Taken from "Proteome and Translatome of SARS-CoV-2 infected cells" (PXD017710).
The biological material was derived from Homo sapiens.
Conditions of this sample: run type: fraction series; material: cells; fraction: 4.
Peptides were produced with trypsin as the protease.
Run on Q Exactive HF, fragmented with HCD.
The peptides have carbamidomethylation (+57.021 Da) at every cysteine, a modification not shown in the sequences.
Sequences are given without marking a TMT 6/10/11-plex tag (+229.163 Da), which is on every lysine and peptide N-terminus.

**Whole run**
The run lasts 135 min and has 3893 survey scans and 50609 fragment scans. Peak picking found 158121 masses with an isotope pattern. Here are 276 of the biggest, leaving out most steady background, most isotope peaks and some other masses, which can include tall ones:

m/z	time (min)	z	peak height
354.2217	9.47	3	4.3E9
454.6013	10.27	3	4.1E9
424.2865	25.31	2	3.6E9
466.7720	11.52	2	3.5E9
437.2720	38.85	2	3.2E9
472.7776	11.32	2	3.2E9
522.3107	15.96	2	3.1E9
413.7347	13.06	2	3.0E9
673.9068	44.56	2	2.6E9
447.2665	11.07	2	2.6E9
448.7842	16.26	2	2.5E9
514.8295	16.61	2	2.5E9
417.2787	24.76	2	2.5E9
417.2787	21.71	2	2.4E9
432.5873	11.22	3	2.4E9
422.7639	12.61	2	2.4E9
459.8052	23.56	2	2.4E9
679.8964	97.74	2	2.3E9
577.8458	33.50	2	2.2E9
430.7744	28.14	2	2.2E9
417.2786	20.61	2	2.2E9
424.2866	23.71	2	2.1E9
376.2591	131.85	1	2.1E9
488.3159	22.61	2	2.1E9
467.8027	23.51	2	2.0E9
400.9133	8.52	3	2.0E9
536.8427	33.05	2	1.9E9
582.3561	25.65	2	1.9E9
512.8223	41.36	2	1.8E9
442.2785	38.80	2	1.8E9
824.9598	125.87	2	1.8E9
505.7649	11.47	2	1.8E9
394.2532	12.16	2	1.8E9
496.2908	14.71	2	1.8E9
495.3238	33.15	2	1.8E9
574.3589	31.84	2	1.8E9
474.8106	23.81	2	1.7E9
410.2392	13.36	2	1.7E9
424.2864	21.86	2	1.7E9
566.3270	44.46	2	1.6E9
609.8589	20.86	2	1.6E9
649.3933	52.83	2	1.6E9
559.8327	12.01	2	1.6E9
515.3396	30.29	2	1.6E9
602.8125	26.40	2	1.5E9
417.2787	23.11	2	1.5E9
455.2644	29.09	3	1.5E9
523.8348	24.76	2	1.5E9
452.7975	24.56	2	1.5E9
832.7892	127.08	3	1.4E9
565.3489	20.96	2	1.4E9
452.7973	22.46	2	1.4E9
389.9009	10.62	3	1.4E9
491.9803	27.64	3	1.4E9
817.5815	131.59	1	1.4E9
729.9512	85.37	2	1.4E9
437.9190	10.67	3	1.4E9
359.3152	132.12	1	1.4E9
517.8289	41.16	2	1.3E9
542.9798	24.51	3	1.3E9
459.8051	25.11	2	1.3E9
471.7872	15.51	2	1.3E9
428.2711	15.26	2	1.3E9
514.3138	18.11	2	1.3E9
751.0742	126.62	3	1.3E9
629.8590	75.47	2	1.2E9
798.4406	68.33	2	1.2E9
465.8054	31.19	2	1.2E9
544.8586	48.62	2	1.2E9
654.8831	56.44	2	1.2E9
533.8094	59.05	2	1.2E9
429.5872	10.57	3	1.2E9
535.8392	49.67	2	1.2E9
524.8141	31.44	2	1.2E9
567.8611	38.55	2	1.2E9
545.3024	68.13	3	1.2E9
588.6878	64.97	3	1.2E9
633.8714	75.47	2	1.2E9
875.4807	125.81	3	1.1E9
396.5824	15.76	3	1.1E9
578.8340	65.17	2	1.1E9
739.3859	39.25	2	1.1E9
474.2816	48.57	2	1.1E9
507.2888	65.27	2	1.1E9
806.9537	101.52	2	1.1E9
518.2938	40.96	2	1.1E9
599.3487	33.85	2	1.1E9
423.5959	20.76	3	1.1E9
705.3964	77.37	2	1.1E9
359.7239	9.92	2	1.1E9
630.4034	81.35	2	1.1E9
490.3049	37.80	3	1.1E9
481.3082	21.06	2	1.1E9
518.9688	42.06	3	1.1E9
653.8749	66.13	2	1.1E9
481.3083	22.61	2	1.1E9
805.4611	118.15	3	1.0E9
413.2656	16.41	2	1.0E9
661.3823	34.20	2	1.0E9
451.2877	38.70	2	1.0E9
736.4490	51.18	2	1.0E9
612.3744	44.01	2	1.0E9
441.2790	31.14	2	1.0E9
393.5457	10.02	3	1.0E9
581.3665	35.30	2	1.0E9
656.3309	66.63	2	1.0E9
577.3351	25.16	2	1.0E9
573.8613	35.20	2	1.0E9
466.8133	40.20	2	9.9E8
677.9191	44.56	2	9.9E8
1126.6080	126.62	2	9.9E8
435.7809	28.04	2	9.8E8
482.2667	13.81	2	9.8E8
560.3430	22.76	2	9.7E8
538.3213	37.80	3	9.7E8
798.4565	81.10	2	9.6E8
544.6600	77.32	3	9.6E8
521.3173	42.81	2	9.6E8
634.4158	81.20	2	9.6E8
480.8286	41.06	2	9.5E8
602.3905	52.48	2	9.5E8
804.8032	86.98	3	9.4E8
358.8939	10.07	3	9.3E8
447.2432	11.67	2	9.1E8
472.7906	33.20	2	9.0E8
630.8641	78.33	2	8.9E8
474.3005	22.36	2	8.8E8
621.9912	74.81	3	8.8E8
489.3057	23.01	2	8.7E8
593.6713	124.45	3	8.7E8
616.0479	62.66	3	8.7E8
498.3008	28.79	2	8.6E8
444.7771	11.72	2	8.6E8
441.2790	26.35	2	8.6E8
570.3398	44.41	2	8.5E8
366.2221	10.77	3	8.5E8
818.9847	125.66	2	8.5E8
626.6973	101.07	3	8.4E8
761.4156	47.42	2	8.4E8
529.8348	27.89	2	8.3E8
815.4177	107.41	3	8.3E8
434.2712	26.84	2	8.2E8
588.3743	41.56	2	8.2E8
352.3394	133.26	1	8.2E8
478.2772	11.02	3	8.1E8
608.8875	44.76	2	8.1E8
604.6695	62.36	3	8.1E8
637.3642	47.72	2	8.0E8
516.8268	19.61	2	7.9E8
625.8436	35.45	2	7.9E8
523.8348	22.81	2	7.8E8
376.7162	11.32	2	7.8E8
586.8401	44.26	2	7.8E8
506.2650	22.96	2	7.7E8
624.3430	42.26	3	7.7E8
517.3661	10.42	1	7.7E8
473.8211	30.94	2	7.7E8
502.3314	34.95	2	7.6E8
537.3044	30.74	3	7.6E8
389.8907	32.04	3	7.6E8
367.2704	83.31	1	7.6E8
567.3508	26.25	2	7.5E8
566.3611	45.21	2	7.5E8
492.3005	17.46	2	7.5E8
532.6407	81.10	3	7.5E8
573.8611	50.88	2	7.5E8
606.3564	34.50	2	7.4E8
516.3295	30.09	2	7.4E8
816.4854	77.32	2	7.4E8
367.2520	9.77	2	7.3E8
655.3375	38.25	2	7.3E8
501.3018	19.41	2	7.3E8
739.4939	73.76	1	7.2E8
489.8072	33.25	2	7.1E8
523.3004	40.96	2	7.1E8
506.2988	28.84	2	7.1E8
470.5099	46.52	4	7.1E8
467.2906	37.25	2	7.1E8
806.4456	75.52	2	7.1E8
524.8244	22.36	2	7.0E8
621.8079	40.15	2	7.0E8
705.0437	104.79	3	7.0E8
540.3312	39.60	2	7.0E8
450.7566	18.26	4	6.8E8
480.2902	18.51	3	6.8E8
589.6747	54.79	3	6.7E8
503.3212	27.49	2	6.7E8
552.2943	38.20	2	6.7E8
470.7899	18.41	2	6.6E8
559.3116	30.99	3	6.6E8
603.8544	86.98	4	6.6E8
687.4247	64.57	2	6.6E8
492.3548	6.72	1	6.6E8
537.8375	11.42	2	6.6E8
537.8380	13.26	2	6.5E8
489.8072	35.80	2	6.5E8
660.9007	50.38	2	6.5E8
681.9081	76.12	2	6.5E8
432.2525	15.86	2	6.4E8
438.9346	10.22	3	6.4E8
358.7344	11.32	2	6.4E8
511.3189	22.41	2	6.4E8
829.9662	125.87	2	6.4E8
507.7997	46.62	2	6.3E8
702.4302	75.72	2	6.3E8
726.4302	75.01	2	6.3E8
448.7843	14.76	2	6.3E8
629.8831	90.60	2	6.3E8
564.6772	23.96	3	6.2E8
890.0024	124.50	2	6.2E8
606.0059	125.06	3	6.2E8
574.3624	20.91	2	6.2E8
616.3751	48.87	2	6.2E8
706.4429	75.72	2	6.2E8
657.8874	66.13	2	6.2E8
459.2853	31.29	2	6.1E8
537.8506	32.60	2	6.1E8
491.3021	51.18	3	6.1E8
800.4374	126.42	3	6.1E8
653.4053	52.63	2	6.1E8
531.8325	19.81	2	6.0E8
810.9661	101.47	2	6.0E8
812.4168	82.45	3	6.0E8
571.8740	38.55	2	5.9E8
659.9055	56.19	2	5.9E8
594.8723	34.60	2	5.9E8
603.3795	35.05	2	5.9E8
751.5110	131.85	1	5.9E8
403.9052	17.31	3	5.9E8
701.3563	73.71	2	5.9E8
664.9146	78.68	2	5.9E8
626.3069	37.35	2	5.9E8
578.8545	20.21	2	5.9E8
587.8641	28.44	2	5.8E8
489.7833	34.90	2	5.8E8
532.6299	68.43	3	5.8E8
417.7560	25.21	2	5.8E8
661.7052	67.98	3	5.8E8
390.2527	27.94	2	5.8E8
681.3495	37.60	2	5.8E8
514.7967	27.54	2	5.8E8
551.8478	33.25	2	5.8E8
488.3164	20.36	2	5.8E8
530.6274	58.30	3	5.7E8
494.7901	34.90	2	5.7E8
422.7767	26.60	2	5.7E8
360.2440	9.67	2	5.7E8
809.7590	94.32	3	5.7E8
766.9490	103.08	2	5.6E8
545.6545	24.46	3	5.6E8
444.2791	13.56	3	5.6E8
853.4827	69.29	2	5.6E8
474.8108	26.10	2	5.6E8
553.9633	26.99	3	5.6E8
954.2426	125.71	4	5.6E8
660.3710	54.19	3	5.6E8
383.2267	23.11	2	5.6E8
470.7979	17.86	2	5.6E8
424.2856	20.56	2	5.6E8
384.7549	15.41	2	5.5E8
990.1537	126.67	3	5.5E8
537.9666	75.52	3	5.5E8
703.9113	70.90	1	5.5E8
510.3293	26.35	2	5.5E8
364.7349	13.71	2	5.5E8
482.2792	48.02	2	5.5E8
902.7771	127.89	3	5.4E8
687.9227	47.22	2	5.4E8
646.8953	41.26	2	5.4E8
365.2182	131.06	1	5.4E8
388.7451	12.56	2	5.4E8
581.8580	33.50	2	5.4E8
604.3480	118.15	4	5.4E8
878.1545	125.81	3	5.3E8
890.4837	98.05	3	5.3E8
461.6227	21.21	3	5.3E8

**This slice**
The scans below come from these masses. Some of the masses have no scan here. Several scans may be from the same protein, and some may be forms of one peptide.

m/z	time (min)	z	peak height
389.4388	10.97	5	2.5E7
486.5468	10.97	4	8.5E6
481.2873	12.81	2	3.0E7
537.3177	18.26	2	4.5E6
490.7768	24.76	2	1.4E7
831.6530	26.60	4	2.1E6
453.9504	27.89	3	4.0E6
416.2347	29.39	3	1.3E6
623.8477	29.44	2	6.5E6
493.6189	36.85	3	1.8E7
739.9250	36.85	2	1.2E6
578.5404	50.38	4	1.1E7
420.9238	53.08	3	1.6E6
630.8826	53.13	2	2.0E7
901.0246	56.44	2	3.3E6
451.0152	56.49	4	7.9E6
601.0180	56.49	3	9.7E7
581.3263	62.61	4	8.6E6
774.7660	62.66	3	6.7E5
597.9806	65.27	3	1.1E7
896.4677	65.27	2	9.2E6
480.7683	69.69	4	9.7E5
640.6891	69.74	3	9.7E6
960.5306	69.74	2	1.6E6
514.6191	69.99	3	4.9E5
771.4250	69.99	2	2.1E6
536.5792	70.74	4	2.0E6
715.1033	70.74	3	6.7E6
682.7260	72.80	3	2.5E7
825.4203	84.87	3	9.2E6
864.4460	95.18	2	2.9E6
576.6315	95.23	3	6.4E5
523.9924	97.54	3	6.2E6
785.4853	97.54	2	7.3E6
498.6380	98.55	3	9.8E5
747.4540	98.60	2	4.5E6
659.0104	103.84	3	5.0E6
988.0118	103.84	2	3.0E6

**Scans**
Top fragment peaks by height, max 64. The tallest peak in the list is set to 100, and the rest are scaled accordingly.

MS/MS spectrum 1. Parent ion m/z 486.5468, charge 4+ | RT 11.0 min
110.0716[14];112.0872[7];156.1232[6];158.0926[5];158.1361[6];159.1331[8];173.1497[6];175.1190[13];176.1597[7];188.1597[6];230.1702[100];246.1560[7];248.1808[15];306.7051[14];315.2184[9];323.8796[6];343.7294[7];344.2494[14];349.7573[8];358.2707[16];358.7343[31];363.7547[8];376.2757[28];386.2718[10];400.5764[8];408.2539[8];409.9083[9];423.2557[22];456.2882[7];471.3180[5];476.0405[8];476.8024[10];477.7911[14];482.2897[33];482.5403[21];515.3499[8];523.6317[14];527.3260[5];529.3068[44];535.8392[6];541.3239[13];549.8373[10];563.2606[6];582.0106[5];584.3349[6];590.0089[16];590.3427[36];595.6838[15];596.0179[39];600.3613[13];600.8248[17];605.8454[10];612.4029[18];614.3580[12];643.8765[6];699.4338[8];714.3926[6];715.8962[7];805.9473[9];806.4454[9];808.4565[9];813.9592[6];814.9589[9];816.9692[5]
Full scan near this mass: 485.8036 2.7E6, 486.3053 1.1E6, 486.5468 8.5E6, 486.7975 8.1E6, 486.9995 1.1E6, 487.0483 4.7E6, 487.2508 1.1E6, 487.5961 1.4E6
Peptide candidates:
1) RKPEEESPRK 99%
From: Nuclear autoantigenic sperm protein (NASP, P49321)
Labelled peaks:
y(1)	376.2757
y(3)²⁺	315.2184
y(4)²⁺	358.7343
y(5)²⁺	423.2557
y(8)²⁺	600.8248
b(1)	386.2718
b(4)³⁺	323.8796
b(5)²⁺	549.8373
b(6)²⁺	614.3580
b(6)³⁺	409.9083
y(2)-NH3	515.3499
y(3)-NH3	612.4029
y(3)-NH3²⁺	306.7051
y(4)-NH3	699.4338
b(2)-NH3²⁺	363.7547
b(4)-NH3²⁺	476.8024
b(5)-NH3²⁺	541.3239
b(6)-NH3²⁺	605.8454
p-NH3⁴⁺	482.2897
imm R-NH3	112.0872
tag ion	230.1702
p-NH3⁴⁺ M+1	482.5403

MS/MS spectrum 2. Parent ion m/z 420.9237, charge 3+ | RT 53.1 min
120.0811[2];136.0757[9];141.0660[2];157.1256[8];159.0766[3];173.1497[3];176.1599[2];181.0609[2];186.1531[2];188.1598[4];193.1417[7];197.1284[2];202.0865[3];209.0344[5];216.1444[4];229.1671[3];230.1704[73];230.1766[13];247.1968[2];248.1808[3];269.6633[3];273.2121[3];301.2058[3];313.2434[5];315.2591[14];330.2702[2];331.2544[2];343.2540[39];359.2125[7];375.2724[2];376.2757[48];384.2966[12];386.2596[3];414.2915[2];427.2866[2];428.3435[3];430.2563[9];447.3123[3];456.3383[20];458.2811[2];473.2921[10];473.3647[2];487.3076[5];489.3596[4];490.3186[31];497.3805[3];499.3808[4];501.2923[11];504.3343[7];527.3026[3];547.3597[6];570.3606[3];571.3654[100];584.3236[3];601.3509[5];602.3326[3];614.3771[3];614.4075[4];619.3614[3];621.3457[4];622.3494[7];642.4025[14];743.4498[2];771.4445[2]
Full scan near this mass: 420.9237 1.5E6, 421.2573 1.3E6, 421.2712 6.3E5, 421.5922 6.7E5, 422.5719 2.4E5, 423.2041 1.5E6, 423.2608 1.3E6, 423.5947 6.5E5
Peptide candidates:
1) LLDAENK 99%
From: Beta-glucuronidase (GUSB, P08236)
Labelled peaks:
y(1)	376.2757
y(2)	490.3186
y(3)	619.3614
b(1)	343.2540
b(2)	456.3383
b(3)	571.3654
b(4)	642.4025
b(5)	771.4445
y(2)-NH3	473.2921
y(3)-H2O	601.3509
y(3)-NH3	602.3326
a(1)	315.2591
a(2)	428.3435
a(4)	614.4075
a(5)	743.4498
tag ion	230.1704

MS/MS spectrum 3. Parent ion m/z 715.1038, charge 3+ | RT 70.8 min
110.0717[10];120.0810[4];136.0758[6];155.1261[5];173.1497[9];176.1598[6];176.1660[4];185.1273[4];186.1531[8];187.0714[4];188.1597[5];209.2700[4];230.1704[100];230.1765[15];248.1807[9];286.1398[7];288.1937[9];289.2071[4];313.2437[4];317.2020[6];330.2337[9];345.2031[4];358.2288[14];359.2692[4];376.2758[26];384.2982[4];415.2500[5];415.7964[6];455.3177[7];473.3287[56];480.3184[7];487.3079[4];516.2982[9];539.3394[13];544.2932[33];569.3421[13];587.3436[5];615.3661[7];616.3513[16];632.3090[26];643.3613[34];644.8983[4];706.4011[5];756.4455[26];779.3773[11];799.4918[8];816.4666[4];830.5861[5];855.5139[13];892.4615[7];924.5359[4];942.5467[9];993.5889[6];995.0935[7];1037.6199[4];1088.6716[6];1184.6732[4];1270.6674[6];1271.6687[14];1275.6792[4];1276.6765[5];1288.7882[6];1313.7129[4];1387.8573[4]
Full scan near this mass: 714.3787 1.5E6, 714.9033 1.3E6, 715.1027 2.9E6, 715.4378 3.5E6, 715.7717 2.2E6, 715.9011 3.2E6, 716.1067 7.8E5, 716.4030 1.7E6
Peptide candidates:
1) QGEVIVSIEEKPK 99%
From: Nuclear autoantigenic sperm protein (NASP, P49321)
Labelled peaks:
y(1)	376.2758
y(2)	473.3287
y(3)	830.5861
y(3)²⁺	415.7964
y(4)²⁺	480.3184
y(5)	1088.6716
y(7)	1288.7882
y(7)²⁺	644.8983
y(8)	1387.8573
b(1)	358.2288
b(2)	415.2500
b(3)	544.2932
b(4)	643.3613
b(5)	756.4455
b(6)	855.5139
b(7)	942.5467
b(9)	1184.6732
b(10)	1313.7129
y(2)-H2O	455.3177
b(7)-H2O	924.5359
b(8)-H2O	1037.6199
a(1)	330.2337
a(3)	516.2982
a(4)	615.3661
int(GE)	187.0714
int(GEV)	286.1398
int(EK)	487.3079
int(EEK)	616.3513
tag ion	230.1704

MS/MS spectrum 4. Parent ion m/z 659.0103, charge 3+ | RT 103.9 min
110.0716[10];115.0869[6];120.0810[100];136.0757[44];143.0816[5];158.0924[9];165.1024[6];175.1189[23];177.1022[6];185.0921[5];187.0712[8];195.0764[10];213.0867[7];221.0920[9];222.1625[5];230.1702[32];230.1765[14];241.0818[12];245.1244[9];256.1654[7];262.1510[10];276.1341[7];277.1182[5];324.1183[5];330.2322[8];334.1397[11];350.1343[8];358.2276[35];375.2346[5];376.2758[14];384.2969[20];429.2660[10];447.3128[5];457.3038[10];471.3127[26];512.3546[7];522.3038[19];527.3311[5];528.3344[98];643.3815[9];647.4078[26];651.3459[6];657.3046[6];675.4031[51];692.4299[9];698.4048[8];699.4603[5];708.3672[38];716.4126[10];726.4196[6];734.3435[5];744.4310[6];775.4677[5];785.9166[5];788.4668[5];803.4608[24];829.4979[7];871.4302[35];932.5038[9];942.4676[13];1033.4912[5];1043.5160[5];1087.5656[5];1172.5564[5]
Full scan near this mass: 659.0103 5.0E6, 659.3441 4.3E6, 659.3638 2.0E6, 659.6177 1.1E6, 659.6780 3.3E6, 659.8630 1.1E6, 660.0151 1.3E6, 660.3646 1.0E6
Peptide candidates:
1) QLGFQETAYGEFLSR 99%
From: GTPase-activating protein and VPS9 domain-containing protein 1 (GAPVD1, Q14C86)
Labelled peaks:
y(1)	175.1189
y(2)	262.1510
y(3)	375.2346
y(4)	522.3038
y(5)	651.3459
y(6)	708.3672
y(7)	871.4302
y(8)	942.4676
y(9)	1043.5160
y(10)	1172.5564
b(1)	358.2276
b(2)	471.3127
b(3)	528.3344
b(4)	675.4031
b(5)	803.4608
b(6)	932.5038
y(1)-NH3	158.0924
y(2)-NH3	245.1244
b(8)-NH3	1087.5656
a(1)	330.2322
a(4)	647.4078
a(5)	775.4677
int(GE)	187.0712
int(YG)	221.0920
int(FQ)	276.1341
int(EF)	277.1182
int(GEF)	334.1397
int(YGE)	350.1343
imm F	120.0810
imm Y	136.0757
tag ion	230.1702

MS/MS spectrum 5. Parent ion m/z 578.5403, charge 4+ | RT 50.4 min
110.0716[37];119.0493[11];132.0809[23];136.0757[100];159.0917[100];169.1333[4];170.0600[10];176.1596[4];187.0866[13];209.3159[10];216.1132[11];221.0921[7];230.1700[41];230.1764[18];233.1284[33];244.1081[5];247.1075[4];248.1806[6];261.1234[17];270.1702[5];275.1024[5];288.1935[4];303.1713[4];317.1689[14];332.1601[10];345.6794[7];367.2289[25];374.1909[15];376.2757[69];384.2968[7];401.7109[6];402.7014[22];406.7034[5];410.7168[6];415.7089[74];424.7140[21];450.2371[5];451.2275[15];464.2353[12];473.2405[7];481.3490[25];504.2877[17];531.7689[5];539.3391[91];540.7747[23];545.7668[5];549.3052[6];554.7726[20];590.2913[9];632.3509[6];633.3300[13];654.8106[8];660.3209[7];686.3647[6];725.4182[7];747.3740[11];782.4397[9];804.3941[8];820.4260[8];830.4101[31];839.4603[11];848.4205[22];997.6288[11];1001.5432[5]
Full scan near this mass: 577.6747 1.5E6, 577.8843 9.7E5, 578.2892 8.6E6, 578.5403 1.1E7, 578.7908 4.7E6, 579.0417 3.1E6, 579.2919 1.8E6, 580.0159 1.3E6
Peptide candidates:
1) HHEGGTPYAEYGGWYK with an M+1 precursor 99%
From: Kinesin light chain 4 (KLC4, Q9NSK0)
Labelled peaks:
y(1)	376.2757
y(2)	539.3391
y(2)²⁺	270.1702
y(3)	725.4182
y(4)	782.4397
y(5)	839.4603
b(1)	367.2289
b(2)	504.2877
b(3)	633.3300
b(3)²⁺	317.1689
b(4)²⁺	345.6794
b(5)	747.3740
b(5)²⁺	374.1909
b(6)	848.4205
b(6)²⁺	424.7140
b(7)²⁺	473.2405
b(8)²⁺	554.7726
b(9)²⁺	590.2913
b(10)²⁺	654.8106
b(6)-H2O	830.4101
b(6)-H2O²⁺	415.7089
b(7)-H2O²⁺	464.2353
b(8)-H2O²⁺	545.7668
a(6)	820.4260
int(GW-CO)	216.1132
int(YG)	221.0921
int(PY-CO)	233.1284
int(GW)	244.1081
int(PY)	261.1234
int(PYA)	332.1601
imm H	110.0716
imm Y	136.0757
imm W	159.0917
tag ion	230.1700

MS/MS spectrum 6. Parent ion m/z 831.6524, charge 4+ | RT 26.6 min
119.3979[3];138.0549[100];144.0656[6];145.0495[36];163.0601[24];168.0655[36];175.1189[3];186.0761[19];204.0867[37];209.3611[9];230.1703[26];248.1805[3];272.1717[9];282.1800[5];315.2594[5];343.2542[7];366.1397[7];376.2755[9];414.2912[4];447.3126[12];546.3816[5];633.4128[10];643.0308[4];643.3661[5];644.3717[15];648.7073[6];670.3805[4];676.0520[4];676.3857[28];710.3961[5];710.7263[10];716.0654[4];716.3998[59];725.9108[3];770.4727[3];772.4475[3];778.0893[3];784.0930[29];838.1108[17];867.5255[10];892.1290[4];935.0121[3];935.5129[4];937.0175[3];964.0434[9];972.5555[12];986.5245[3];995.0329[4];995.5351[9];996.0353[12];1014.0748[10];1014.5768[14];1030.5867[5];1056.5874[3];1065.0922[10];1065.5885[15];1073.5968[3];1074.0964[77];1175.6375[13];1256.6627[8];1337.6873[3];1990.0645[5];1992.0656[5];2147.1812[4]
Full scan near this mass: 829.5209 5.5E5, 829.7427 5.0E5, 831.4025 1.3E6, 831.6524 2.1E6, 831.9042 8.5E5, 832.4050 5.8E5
Peptide candidates:
1) IAN[+1378.4757]ETRYPHSVAK with an M+1 precursor 90%
From: Beta-glucuronidase (GUSB, P08236)
Labelled peaks:
y(1)	376.2755
y(2)	447.3126
y(3)	546.3816
y(4)	633.4128
y(5)	770.4727
y(6)	867.5255
y(7)	1030.5867
y(9)²⁺	644.3717
b(1)	343.2542
b(2)	414.2912
a(1)	315.2594
HexNAc fragment oxonium	138.0549
HexNAc fragment oxonium	144.0656
HexNAc-2H2O oxonium	168.0655
HexNAc-H2O oxonium	186.0761
HexNAc oxonium	204.0867
HexHexNAc oxonium	366.1397
Y0³⁺	648.7073
Y1³⁺	716.3998
Y2³⁺	784.0930
Y3³⁺	838.1108
Y4³⁺	892.1290
Y0²⁺	972.5555
Y1²⁺	1074.0964
Y2²⁺	1175.6375
Y3²⁺	1256.6627
Y4²⁺	1337.6873
Y1	2147.1812
tag ion	230.1703

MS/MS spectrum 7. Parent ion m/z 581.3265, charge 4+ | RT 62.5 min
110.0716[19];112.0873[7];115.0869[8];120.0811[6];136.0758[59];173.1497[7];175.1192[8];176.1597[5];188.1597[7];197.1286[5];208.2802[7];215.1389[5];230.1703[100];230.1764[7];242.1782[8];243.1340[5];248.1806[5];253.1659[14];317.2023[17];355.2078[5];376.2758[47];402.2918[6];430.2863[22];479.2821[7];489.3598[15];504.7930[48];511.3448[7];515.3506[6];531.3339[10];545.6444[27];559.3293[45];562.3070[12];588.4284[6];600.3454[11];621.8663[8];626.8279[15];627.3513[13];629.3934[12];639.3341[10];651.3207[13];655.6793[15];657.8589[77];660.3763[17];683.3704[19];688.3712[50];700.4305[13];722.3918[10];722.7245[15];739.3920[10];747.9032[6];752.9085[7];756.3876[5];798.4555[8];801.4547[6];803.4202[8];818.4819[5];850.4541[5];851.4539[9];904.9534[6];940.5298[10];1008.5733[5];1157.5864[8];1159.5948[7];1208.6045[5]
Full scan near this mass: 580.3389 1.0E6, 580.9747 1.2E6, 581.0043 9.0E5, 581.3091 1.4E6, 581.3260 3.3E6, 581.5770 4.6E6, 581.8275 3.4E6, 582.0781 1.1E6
Peptide candidates:
1) SLEELRLEDYQANRK 99%
From: Nuclear pore complex protein Nup98-Nup96 (NUP98, P52948)
Labelled peaks:
y(1)	376.2758
y(6)	1008.5733
y(6)²⁺	504.7930
y(7)²⁺	562.3070
y(8)²⁺	626.8279
y(9)²⁺	683.3704
y(11)³⁺	545.6444
b(1)	317.2023
b(2)	430.2863
b(3)	559.3293
b(4)	688.3712
b(5)	801.4547
b(6)²⁺	479.2821
b(8)²⁺	600.3454
b(9)²⁺	657.8589
b(10)²⁺	739.3920
b(11)²⁺	803.4202
y(2)-NH3	515.3506
y(3)-NH3	629.3934
y(4)-NH3	700.4305
y(10)-NH3²⁺	752.9085
b(6)-NH3	940.5298
a(2)	402.2918
a(3)	531.3339
a(4)	660.3763
int(LE-CO)	215.1389
int(LE)	243.1340
imm R-NH3	112.0873
imm Y	136.0758
tag ion	230.1703

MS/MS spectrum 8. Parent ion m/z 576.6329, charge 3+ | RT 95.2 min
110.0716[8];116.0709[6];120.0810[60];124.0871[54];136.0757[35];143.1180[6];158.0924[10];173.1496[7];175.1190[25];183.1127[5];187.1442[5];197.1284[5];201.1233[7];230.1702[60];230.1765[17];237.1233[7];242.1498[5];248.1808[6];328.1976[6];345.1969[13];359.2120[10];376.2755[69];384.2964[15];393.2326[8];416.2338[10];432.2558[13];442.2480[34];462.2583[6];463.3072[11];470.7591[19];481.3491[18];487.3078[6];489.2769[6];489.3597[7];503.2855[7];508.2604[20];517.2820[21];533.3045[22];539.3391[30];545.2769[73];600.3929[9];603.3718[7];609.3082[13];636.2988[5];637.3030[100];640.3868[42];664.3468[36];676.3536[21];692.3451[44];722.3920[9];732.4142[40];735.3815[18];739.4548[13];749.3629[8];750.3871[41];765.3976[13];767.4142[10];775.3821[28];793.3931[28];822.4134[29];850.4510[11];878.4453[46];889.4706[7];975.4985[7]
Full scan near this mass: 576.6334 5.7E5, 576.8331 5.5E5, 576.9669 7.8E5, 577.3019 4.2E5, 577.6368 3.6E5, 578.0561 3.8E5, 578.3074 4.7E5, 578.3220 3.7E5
Peptide candidates:
1) EGEFTLSAMTSGIR 99%
From: Myosin phosphatase Rho-interacting protein (MPRIP, Q6WCQ1)
Labelled peaks:
y(1)	175.1190
y(4)	432.2558
y(5)	533.3045
y(6)	664.3468
y(7)	735.3815
y(8)	822.4134
b(1)	359.2120
b(2)	416.2338
b(3)	545.2769
b(4)	692.3451
b(5)	793.3931
y(1)-NH3	158.0924
y(3)-NH3	328.1976
b(5)-H2O	775.3821
b(7)-H2O	975.4985
a(3)	517.2820
a(5)	765.3976
imm F	120.0810
tag ion	230.1702
Probably mixed in: DYELQLVTYK [z=3] - y(1) 376.2755, b(2) 508.2604, y(2) 539.3391, b(3) 637.3030, y(3) 640.3868, y(4) 739.4548, b(4) 750.3871, b(5) 878.4453

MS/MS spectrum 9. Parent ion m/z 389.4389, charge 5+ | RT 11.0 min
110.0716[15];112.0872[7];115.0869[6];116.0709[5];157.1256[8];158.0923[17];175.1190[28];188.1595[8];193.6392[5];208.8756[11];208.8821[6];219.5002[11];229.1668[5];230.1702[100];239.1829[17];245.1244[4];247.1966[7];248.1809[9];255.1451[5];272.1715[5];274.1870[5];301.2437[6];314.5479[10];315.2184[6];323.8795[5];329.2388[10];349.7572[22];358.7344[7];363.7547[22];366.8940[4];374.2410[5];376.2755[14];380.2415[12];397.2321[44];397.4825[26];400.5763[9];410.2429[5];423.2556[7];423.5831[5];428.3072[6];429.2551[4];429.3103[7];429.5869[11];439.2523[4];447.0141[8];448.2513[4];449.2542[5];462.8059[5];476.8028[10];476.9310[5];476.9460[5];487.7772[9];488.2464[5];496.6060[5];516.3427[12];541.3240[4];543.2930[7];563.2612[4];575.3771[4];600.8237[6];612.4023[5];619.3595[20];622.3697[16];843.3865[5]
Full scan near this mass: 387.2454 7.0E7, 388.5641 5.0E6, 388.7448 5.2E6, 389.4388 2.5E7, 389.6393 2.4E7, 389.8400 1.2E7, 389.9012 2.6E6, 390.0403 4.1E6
Peptide candidates:
1) KRKPEEESPR 45%
2) RKPEEESPRK 35%
Labelled peaks (top candidate):
y(1)	175.1190
y(2)	272.1715
y(4)	488.2464
y(7)	843.3865
y(8)²⁺	600.8237
y(1)-NH3	158.0923
y(2)-NH3	255.1451
b(2)-NH3²⁺	363.7547
imm R-NH3	112.0872
tag ion	230.1702

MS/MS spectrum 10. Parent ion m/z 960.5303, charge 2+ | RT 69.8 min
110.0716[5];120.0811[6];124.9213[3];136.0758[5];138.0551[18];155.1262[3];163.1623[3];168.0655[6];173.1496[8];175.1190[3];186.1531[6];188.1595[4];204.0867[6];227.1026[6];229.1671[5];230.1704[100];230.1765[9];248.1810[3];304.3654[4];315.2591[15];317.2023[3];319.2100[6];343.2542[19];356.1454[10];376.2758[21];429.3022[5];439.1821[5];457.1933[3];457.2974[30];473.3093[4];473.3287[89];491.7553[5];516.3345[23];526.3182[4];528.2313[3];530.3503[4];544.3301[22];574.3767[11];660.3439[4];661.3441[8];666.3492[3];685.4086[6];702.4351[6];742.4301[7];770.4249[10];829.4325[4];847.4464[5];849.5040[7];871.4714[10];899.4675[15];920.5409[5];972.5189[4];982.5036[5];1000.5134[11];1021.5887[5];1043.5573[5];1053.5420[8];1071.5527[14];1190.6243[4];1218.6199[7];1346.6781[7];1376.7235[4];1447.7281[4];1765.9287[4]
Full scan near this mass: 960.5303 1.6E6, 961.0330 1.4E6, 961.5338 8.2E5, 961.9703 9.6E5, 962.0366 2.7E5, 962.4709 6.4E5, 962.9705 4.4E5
Peptide candidates:
1) LNSPEETAFQTPK 99%
From: Nucleoporin NDC1 (NDC1, Q9BTX1)
Labelled peaks:
y(1)	376.2758
y(2)	473.3287
y(3)	574.3767
y(4)	702.4351
y(5)	849.5040
y(6)	920.5409
y(7)	1021.5887
y(10)	1376.7235
b(1)	343.2542
b(2)	457.2974
b(3)	544.3301
b(5)	770.4249
b(6)	899.4675
b(7)	1000.5134
b(8)	1071.5527
b(9)	1218.6199
b(10)	1346.6781
b(11)	1447.7281
y(4)-NH3	685.4086
b(3)-H2O	526.3182
b(7)-H2O	982.5036
b(8)-H2O	1053.5420
a(1)	315.2591
a(2)	429.3022
a(3)	516.3345
a(5)	742.4301
a(6)	871.4714
a(7)	972.5189
a(8)	1043.5573
a(9)	1190.6243
int(PE)	227.1026
int(PEE)	356.1454
int(PEET)	457.1933
int(PEETA)	528.2313
imm F	120.0811
tag ion	230.1704

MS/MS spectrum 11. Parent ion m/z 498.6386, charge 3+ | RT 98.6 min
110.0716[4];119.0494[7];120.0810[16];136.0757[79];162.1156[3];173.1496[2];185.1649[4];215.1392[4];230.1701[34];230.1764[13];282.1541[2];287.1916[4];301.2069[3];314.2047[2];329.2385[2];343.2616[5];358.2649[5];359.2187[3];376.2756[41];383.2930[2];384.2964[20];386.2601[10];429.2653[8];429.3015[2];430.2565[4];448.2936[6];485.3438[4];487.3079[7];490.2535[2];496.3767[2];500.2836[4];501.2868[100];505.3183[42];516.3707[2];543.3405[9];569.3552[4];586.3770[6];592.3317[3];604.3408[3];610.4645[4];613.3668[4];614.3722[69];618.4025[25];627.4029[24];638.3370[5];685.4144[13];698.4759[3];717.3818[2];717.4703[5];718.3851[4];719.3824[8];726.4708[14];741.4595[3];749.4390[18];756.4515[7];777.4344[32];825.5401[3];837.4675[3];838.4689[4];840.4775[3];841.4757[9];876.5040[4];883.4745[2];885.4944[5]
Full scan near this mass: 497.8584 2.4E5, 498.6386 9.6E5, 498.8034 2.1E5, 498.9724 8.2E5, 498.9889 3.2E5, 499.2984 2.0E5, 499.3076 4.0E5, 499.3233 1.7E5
Peptide candidates:
1) GVDLYVLEK 99%
From: EKC/KEOPS complex subunit TP53RK (TP53RK, Q96S44)
Labelled peaks:
y(1)	376.2756
y(2)	505.3183
y(3)	618.4025
y(4)	717.4703
b(1)	287.1916
b(2)	386.2601
b(3)	501.2868
b(4)	614.3722
b(5)	777.4344
b(6)	876.5040
y(2)-H2O	487.3079
a(2)	358.2649
a(4)	586.3770
a(5)	749.4390
imm Y	136.0757
tag ion	230.1701

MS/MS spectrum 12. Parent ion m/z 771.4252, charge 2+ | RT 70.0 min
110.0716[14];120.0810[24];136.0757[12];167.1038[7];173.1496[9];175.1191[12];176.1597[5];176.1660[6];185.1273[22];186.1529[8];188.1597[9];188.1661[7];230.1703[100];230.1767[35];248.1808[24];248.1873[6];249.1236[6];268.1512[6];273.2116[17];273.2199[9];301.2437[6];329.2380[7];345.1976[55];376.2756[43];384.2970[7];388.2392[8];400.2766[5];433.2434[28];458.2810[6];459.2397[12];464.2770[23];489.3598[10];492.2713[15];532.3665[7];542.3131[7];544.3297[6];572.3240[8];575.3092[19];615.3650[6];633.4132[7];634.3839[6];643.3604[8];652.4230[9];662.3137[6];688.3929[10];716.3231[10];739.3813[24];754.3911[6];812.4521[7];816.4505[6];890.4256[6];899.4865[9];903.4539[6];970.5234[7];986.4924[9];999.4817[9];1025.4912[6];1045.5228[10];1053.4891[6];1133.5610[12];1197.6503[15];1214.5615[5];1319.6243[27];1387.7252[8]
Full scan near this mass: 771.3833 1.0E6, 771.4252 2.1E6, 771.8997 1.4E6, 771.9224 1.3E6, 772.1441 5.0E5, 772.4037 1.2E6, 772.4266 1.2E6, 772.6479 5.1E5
Peptide candidates:
1) N[+0.9840]NLASCYLK 99%
From: Kinesin light chain 4 (KLC4, Q9NSK0) (or a close relative)
Labelled peaks:
y(1)	376.2756
y(2)	489.3598
y(3)	652.4230
y(4)	812.4521
y(5)	899.4865
y(6)	970.5234
y(8)	1197.6503
b(1)	345.1976
b(2)	459.2397
b(3)	572.3240
b(4)	643.3604
b(6)	890.4256
b(7)	1053.4891
a(3)	544.3297
a(4)	615.3650
a(7)	1025.4912
imm Y	136.0757
tag ion	230.1703

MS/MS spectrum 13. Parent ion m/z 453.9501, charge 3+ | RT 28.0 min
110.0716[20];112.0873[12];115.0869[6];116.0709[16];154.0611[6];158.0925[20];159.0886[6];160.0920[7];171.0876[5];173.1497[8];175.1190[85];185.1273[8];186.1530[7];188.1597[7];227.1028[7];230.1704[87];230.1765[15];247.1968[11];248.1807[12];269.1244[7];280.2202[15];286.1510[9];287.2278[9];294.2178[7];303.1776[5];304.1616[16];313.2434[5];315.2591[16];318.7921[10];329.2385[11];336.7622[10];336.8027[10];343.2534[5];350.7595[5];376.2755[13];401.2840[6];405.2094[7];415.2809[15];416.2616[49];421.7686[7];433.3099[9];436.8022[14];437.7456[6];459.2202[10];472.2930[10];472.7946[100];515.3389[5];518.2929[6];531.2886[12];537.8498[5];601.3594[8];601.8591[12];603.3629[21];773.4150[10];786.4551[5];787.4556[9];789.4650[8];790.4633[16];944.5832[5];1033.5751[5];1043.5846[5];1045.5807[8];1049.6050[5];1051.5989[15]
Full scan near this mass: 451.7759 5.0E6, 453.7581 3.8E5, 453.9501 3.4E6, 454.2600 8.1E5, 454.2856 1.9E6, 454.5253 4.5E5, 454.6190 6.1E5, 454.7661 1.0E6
Peptide candidates:
1) KIEDLQR 99%
From: Myosin phosphatase Rho-interacting protein (MPRIP, Q6WCQ1)
Labelled peaks:
y(1)	175.1190
y(2)	303.1776
y(3)	416.2616
y(4)	531.2886
y(6)	773.4150
b(1)²⁺	294.2178
b(2)²⁺	350.7595
b(3)²⁺	415.2809
b(4)	944.5832
b(4)²⁺	472.7946
y(1)-NH3	158.0925
y(2)-NH3	286.1510
imm R-NH3	112.0873
tag ion	230.1704

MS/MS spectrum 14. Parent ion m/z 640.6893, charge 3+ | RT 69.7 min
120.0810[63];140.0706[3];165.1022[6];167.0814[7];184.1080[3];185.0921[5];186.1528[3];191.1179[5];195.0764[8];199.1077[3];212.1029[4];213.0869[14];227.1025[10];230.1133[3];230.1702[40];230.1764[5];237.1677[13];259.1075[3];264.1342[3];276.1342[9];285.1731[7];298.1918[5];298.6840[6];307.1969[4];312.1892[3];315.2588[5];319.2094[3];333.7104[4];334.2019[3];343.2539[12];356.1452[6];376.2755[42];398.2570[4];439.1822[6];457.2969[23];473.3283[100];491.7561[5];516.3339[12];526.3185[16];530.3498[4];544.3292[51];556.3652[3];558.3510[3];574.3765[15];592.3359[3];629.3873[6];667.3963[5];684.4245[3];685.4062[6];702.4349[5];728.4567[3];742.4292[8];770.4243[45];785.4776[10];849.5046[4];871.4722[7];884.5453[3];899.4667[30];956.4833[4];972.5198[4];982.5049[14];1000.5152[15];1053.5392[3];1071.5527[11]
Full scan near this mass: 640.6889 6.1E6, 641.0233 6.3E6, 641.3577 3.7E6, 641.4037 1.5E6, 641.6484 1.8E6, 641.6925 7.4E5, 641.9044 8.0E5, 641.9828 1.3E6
Same neutral mass as scan 10, in a different charge state and at about the same time. Shared peaks include scan 10's b(6), b(7), b(8), y(1), y(2), y(3), y(4) and y(5).
Peptide candidates:
1) LNSPEETAFQTPK 99%
From: Nucleoporin NDC1 (NDC1, Q9BTX1)
Labelled peaks:
y(1)	376.2755
y(2)	473.3283
y(2)²⁺	237.1677
y(3)	574.3765
y(4)	702.4349
y(5)	849.5046
b(1)	343.2539
b(2)	457.2969
b(3)	544.3292
b(5)	770.4243
b(6)	899.4667
b(7)	1000.5152
b(8)	1071.5527
y(3)-H2O	556.3652
y(4)-H2O	684.4245
y(4)-NH3	685.4062
b(3)-H2O	526.3185
b(7)-H2O	982.5049
b(8)-H2O	1053.5392
a(1)	315.2588
a(3)	516.3339
a(5)	742.4292
a(6)	871.4722
a(7)	972.5198
int(SP-H2O)	167.0814
int(SP)	185.0921
int(TP)	199.1077
int(QT-H2O)	212.1029
int(PE)	227.1025
int(QT)	230.1133
int(FQ)	276.1342
int(PEE)	356.1452
imm F	120.0810
tag ion	230.1702

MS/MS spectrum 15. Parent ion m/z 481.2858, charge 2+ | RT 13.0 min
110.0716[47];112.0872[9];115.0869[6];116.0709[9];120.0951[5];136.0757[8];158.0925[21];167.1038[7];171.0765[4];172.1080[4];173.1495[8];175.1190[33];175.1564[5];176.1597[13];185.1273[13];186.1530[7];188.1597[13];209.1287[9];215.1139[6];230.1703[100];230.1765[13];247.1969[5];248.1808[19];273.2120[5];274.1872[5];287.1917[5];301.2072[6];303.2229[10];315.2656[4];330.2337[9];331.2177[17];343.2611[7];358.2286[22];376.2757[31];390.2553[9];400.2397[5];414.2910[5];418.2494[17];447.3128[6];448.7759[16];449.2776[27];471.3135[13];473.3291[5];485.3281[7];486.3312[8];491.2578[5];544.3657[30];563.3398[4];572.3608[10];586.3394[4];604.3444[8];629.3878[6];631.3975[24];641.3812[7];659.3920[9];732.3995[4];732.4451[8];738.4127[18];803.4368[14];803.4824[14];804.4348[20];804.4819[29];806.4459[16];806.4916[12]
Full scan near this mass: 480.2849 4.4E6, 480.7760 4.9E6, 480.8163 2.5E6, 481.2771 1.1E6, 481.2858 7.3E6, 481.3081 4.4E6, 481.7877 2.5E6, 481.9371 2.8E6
Peptide candidates:
1) QLTSAGR 95%
From: GPI ethanolamine phosphate transferase 3, catalytic subunit (PIGO, Q8TEQ8)
Labelled peaks:
y(1)	175.1190
y(5)	491.2578
y(6)	604.3444
b(1)	358.2286
b(2)	471.3135
b(3)	572.3608
b(4)	659.3920
y(1)-NH3	158.0925
y(2)-NH3	215.1139
b(4)-H2O	641.3812
a(1)	330.2337
a(3)	544.3657
a(4)	631.3975
imm R-NH3	112.0872
tag ion	230.1703

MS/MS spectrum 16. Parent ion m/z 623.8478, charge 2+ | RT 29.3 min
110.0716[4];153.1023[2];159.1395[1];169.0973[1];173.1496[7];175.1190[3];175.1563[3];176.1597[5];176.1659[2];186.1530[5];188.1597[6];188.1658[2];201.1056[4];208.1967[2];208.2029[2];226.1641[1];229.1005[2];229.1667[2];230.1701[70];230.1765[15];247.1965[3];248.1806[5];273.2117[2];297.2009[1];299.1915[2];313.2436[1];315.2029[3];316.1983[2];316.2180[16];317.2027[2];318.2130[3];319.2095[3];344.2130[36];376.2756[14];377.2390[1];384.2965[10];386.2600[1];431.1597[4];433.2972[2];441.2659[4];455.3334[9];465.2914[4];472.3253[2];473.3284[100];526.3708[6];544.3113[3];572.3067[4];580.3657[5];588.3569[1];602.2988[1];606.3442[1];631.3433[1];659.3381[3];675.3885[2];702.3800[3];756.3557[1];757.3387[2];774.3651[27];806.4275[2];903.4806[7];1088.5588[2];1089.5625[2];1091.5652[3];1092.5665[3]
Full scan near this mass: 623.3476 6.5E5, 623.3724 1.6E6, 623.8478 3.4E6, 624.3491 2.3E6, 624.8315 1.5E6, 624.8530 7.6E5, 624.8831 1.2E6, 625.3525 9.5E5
Peptide candidates:
1) NPMSDPK 99%
From: Nuclear pore complex protein Nup98-Nup96 (NUP98, P52948)
Labelled peaks:
y(1)	376.2756
y(2)	473.3284
y(3)	588.3569
y(4)	675.3885
y(5)	806.4275
y(6)	903.4806
b(1)	344.2130
b(2)	441.2659
b(3)	572.3067
b(4)	659.3381
b(5)	774.3651
b(5)-H2O	756.3557
b(5)-NH3	757.3387
a(1)	316.2180
a(3)	544.3113
a(4)	631.3433
int(PM-CO)	201.1056
int(PM)	229.1005
int(PMSD)	431.1597
tag ion	230.1701

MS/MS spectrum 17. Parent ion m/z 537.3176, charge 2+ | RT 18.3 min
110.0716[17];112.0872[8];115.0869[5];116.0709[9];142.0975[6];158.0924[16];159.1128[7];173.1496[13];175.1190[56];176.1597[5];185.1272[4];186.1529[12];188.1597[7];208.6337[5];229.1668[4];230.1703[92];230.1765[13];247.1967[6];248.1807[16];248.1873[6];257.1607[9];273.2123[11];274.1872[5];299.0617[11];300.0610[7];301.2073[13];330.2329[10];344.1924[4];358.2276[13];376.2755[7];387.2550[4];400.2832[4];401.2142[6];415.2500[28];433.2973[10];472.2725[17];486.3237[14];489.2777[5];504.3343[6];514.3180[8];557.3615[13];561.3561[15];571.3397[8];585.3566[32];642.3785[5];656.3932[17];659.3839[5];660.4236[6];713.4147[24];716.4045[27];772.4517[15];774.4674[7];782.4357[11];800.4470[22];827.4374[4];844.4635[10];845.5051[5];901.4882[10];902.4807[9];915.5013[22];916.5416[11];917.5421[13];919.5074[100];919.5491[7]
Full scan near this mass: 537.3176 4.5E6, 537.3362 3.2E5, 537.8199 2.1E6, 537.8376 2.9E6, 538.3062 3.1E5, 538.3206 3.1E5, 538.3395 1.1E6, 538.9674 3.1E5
Peptide candidates:
1) QGGLAGSVR 99%
From: Caveolae-associated protein 3 (CAVIN3, Q969G5)
Labelled peaks:
y(1)	175.1190
y(2)	274.1872
y(5)	489.2777
y(7)	659.3839
y(8)	716.4045
b(1)	358.2276
b(2)	415.2500
b(3)	472.2725
b(4)	585.3566
b(5)	656.3932
b(6)	713.4147
b(7)	800.4470
y(1)-NH3	158.0924
y(2)-NH3	257.1607
y(3)-NH3	344.1924
y(4)-NH3	401.2142
b(7)-H2O	782.4357
a(1)	330.2329
a(2)	387.2550
a(4)	557.3615
a(7)	772.4517
imm R-NH3	112.0872
tag ion	230.1703

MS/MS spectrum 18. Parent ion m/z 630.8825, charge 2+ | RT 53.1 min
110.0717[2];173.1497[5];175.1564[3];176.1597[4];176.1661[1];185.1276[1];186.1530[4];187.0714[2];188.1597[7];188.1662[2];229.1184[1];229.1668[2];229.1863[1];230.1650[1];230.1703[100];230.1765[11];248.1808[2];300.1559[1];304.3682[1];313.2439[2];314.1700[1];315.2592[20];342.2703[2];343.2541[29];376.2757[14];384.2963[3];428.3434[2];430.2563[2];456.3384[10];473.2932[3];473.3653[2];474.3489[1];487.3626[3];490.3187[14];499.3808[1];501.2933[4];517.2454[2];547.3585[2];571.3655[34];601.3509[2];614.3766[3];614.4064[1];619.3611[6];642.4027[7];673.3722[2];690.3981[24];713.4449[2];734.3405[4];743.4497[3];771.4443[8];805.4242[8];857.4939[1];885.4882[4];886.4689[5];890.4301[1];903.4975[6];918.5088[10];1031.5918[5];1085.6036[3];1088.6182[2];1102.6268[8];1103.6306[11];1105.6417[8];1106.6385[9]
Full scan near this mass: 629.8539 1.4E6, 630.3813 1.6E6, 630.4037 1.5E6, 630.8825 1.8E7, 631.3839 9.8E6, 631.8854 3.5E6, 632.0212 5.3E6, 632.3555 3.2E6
The same neutral mass as scan 2, in a different charge state and at about the same time. Shared peaks include that scan's b(1), b(2), b(3), b(4), b(5), y(1), y(2) and y(3).
Peptide candidates:
1) LLDAENK 99%
From: Beta-glucuronidase (GUSB, P08236)
Labelled peaks:
y(1)	376.2757
y(2)	490.3187
y(3)	619.3611
y(4)	690.3981
y(5)	805.4242
y(6)	918.5088
b(1)	343.2541
b(2)	456.3384
b(3)	571.3655
b(4)	642.4027
b(5)	771.4443
b(6)	885.4882
y(2)-NH3	473.2932
y(3)-H2O	601.3509
y(4)-NH3	673.3722
a(1)	315.2592
a(2)	428.3434
a(4)	614.4064
a(5)	743.4497
a(6)	857.4939
int(DA)	187.0714
int(LD)	229.1184
int(LDA)	300.1559
tag ion	230.1703

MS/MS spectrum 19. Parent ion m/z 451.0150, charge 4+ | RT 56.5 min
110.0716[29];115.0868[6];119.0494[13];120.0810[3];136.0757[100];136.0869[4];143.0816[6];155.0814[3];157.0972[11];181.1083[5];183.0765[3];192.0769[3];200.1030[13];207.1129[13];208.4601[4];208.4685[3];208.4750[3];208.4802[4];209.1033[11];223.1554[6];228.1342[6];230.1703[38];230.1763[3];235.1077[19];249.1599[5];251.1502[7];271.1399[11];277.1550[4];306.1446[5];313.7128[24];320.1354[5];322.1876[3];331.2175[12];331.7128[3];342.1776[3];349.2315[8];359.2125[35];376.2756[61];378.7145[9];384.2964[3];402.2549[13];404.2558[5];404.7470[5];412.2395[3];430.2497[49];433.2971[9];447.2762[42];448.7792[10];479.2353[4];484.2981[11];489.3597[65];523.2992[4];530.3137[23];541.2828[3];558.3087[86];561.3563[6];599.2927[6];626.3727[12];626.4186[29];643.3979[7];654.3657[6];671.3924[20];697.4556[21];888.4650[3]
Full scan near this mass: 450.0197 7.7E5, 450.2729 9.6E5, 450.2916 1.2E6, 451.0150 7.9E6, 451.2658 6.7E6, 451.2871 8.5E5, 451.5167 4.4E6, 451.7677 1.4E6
Peptide candidates:
1) EAQLYAAQAHLK 99%
From: Nuclear autoantigenic sperm protein (NASP, P49321)
Labelled peaks:
y(1)	376.2756
y(2)	489.3597
y(3)	626.4186
y(3)²⁺	313.7128
y(4)	697.4556
y(4)²⁺	349.2315
y(6)²⁺	448.7792
y(7)²⁺	484.2981
b(1)	359.2125
b(2)	430.2497
b(3)	558.3087
b(4)	671.3924
y(5)-NH3²⁺	404.7470
b(2)-H2O	412.2395
b(3)-NH3	541.2828
b(4)-NH3	654.3657
b(6)-NH3	888.4650
a(1)	331.2175
a(2)	402.2549
a(3)	530.3137
a(4)	643.3979
int(AA-CO)	115.0868
int(AA)	143.0816
int(AH-CO)	181.1083
int(AQ)	200.1030
int(YA-CO)	207.1129
int(AH)	209.1033
int(HL-CO)	223.1554
int(YA)	235.1077
int(LY-CO)	249.1599
int(HL)	251.1502
int(AAQ)	271.1399
int(LY)	277.1550
int(YAA)	306.1446
int(AHL)	322.1876
int(AAQA)	342.1776
imm H	110.0716
imm Y	136.0757
tag ion	230.1703

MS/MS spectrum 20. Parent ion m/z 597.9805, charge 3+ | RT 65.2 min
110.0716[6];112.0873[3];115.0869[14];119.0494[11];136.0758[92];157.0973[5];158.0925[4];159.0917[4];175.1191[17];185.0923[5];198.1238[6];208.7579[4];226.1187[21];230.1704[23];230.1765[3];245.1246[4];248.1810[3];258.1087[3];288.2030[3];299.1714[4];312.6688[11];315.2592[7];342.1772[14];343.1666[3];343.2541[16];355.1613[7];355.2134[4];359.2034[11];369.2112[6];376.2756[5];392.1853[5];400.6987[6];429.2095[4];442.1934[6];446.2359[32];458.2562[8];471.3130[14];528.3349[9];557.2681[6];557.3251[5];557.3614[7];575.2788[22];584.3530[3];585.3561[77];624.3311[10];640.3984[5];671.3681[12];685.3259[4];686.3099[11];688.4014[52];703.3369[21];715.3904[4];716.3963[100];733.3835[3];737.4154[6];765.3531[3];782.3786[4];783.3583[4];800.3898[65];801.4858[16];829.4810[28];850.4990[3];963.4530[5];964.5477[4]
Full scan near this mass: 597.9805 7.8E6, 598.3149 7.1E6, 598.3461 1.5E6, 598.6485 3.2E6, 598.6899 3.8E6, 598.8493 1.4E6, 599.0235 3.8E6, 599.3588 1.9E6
Peptide candidates:
1) LQGGMLYPQESPSR 99%
From: Beta-glucuronidase (GUSB, P08236)
Labelled peaks:
y(1)	175.1191
y(3)	359.2034
y(4)	446.2359
y(5)	575.2788
y(6)	703.3369
y(7)	800.3898
y(7)²⁺	400.6987
y(8)	963.4530
b(1)	343.2541
b(2)	471.3130
b(3)	528.3349
b(4)	585.3561
b(5)	716.3963
b(6)	829.4810
y(1)-NH3	158.0925
y(2)-NH3	245.1246
y(3)-NH3	342.1772
y(4)-NH3	429.2095
y(5)-H2O	557.2681
y(6)-H2O	685.3259
y(6)-NH3	686.3099
y(6)-H2O²⁺	343.1666
y(7)-H2O	782.3786
y(7)-NH3	783.3583
y(7)-NH3²⁺	392.1853
a(1)	315.2592
a(4)	557.3614
a(5)	688.4014
a(6)	801.4858
int(SP-CO)	157.0973
int(SP)	185.0923
int(PQ-CO)	198.1238
int(PQ)	226.1187
int(QE)	258.1087
int(PQE)	355.1613
int(PQES)	442.1934
imm R-NH3	112.0873
imm Y	136.0758
tag ion	230.1704

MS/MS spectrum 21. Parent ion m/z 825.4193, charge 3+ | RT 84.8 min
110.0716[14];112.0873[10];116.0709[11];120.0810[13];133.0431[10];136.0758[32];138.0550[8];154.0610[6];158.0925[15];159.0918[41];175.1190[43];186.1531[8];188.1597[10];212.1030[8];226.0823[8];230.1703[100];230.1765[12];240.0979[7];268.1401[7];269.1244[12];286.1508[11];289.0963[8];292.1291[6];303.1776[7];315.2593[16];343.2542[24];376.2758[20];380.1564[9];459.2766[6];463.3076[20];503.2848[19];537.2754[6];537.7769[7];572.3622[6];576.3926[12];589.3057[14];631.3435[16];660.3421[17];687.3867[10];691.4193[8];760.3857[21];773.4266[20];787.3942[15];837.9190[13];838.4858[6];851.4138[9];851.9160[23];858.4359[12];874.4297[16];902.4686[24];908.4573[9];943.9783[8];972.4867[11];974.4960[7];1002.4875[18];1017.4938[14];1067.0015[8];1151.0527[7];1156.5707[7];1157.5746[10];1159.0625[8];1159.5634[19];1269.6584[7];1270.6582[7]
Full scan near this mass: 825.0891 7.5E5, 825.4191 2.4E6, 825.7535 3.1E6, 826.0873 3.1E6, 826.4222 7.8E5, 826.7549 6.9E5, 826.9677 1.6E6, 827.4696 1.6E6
Peptide candidates:
1) LCQENQWLRDELAGTQQR 99%
From: Kinesin light chain 4 (KLC4, Q9NSK0)
Labelled peaks:
y(1)	175.1190
y(2)	303.1776
y(5)	589.3057
y(6)	660.3421
y(7)	773.4266
y(8)	902.4686
y(9)	1017.4938
b(1)	343.2542
b(2)	503.2848
b(3)	631.3435
b(4)	760.3857
b(5)	874.4297
b(6)	1002.4875
b(11)²⁺	851.4138
y(1)-NH3	158.0925
y(2)-NH3	286.1508
y(10)-NH3	1156.5707
y(11)-NH3	1269.6584
a(1)	315.2593
a(6)	974.4960
imm R-NH3	112.0873
imm C(cam)	133.0431
imm W	159.0918
tag ion	230.1703
y(10)-NH3 M+1	1157.5746
y(11)-NH3 M+1	1270.6582
Probably mixed in: QTIDNSQGAYQEAFDISK [z=3] - y(1) 376.2758, b(2) 459.2766, y(2) 463.3076, b(3) 572.3622, y(3) 576.3926, b(4) 687.3867, y(4) 691.4193, y(5) 838.4858

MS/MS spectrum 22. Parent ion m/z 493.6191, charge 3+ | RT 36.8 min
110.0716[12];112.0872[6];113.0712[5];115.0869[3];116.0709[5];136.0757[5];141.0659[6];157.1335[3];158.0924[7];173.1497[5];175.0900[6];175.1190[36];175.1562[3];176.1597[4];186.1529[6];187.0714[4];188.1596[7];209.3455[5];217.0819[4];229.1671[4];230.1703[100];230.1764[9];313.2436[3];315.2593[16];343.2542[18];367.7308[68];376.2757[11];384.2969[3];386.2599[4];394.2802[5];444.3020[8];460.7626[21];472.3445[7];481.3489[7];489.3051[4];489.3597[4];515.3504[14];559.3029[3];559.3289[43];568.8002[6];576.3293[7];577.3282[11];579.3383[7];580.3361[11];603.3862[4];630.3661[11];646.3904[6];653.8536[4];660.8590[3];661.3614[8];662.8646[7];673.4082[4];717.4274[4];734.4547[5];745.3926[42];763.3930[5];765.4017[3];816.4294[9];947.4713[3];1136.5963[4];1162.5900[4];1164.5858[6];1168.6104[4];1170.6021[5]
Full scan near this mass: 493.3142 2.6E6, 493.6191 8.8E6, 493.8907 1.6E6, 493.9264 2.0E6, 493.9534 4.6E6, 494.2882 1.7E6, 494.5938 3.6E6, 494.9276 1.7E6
Peptide candidates:
1) LAQ[+0.9840]SDMAKR 90%
From: Nuclear pore complex protein Nup98-Nup96 (NUP98, P52948)
Labelled peaks:
y(1)	175.1190
y(4)	734.4547
y(4)²⁺	367.7308
y(8)	1136.5963
y(8)²⁺	568.8002
b(1)	343.2542
b(4)	630.3661
b(5)	745.3926
b(7)	947.4713
y(1)-NH3	158.0924
y(2)-NH3	515.3504
y(4)-NH3	717.4274
a(1)	315.2593
imm R-NH3	112.0872
tag ion	230.1703

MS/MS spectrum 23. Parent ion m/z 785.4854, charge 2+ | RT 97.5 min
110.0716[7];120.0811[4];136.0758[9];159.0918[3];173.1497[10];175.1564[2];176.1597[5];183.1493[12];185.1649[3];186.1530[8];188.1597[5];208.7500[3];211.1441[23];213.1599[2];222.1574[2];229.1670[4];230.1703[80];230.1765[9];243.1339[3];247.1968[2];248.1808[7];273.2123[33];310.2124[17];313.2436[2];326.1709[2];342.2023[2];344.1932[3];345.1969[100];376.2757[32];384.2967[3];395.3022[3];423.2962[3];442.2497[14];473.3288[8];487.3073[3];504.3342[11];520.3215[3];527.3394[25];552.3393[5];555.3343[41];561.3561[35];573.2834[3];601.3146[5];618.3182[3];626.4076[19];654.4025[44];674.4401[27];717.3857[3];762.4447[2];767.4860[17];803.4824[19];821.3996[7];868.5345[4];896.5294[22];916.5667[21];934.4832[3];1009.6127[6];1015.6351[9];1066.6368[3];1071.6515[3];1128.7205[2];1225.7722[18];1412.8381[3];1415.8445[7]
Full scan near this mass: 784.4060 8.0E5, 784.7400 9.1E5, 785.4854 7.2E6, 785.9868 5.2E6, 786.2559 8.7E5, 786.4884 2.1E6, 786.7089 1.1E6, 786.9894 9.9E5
Peptide candidates:
1) DPLVIELGQK 99%
From: Peptidyl-prolyl cis-trans isomerase FKBP11 (FKBP11, Q9NYL4)
Labelled peaks:
y(1)	376.2757
y(2)	504.3342
y(3)	561.3561
y(4)	674.4401
y(5)	803.4824
y(6)	916.5667
y(7)	1015.6351
y(8)	1128.7205
y(9)	1225.7722
b(1)	345.1969
b(2)	442.2497
b(3)	555.3343
b(4)	654.4025
b(5)	767.4860
b(6)	896.5294
b(7)	1009.6127
b(8)	1066.6368
y(2)-NH3	487.3073
a(3)	527.3394
a(4)	626.4076
a(6)	868.5345
int(PL-CO)	183.1493
int(LV-CO)	185.1649
int(PL)	211.1441
int(LV)	213.1599
int(IE)	243.1339
int(PLV)	310.2124
int(VIE)	342.2023
int(PLVI)	423.2962
int(PLVIE)	552.3393
tag ion	230.1703

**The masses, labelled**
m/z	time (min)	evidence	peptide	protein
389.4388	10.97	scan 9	KRKPEEESPR (only a guess)	-
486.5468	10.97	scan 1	RKPEEESPRK	NASP
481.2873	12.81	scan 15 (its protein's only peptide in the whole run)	QLTSAGR	PIGO (rests on one peptide)
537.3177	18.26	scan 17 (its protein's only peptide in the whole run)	QGGLAGSVR	CAVIN3 (rests on one peptide)
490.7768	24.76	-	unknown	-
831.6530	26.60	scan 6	IAN[+1378.4757]ETRYPHSVAK with an M+1 precursor	GUSB
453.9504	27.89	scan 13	KIEDLQR	MPRIP
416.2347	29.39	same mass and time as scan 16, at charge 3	NPMSDPK	NUP98
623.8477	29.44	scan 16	NPMSDPK	NUP98
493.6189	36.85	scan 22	LAQ[+0.9840]SDMAKR	NUP98
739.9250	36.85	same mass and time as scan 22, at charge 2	LAQ[+0.9840]SDMAKR	NUP98
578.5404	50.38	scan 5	HHEGGTPYAEYGGWYK with an M+1 precursor	KLC4
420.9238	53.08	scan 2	LLDAENK	GUSB
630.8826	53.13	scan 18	LLDAENK	GUSB
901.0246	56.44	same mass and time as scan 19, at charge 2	EAQLYAAQAHLK	NASP
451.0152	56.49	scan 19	EAQLYAAQAHLK	NASP
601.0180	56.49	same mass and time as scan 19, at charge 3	EAQLYAAQAHLK	NASP
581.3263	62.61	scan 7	SLEELRLEDYQANRK	NUP98
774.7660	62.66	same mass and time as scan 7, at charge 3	SLEELRLEDYQANRK	NUP98
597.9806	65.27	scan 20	LQGGMLYPQESPSR	GUSB
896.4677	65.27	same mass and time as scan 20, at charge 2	LQGGMLYPQESPSR	GUSB
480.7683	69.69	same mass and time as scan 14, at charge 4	LNSPEETAFQTPK	NDC1
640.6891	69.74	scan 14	LNSPEETAFQTPK	NDC1
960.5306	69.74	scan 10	LNSPEETAFQTPK	NDC1
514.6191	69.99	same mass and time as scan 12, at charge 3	N[+0.9840]NLASCYLK	KLC4 (or a close relative)
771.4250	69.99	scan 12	N[+0.9840]NLASCYLK	KLC4 (or a close relative)
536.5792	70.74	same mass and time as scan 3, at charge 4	QGEVIVSIEEKPK	NASP
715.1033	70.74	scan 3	QGEVIVSIEEKPK	NASP
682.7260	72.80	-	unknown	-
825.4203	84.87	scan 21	LCQENQWLRDELAGTQQR	KLC4
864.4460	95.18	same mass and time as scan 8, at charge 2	EGEFTLSAMTSGIR	MPRIP
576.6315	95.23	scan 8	EGEFTLSAMTSGIR	MPRIP
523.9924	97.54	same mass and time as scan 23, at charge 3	DPLVIELGQK	FKBP11
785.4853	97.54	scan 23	DPLVIELGQK	FKBP11
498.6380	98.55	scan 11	GVDLYVLEK	TP53RK
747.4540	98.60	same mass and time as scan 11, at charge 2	GVDLYVLEK	TP53RK
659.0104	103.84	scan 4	QLGFQETAYGEFLSR	GAPVD1
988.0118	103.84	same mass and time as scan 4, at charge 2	QLGFQETAYGEFLSR	GAPVD1

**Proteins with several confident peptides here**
- Scans 1, 3 and 19: 3 peptides of Nuclear autoantigenic sperm protein (NASP, P49321). These scans cover residues 263-275, 536-547 and 720-729 of its 788 residues.
- Scans 2, 6, 18 and 20: 3 peptides of Beta-glucuronidase (GUSB, P08236). These scans cover residues 23-36, 262-268 and 629-641 of its 651 residues.
- Scans 5, 12 and 21: 3 peptides of Kinesin light chain 4 (KLC4, Q9NSK0). These scans cover residues 112-129, 383-391 and 439-454 of its 619 residues. 1 of the peptides could also come from a close relative.
- Scans 7, 16 and 22: 3 peptides of Nuclear pore complex protein Nup98-Nup96 (NUP98, P52948). These scans cover residues 199-213, 521-527 and 1742-1750 of its 1817 residues.
- Scans 8 and 13: 2 peptides of Myosin phosphatase Rho-interacting protein (MPRIP, Q6WCQ1). These scans cover residues 458-471 and 738-744 of its 1025 residues.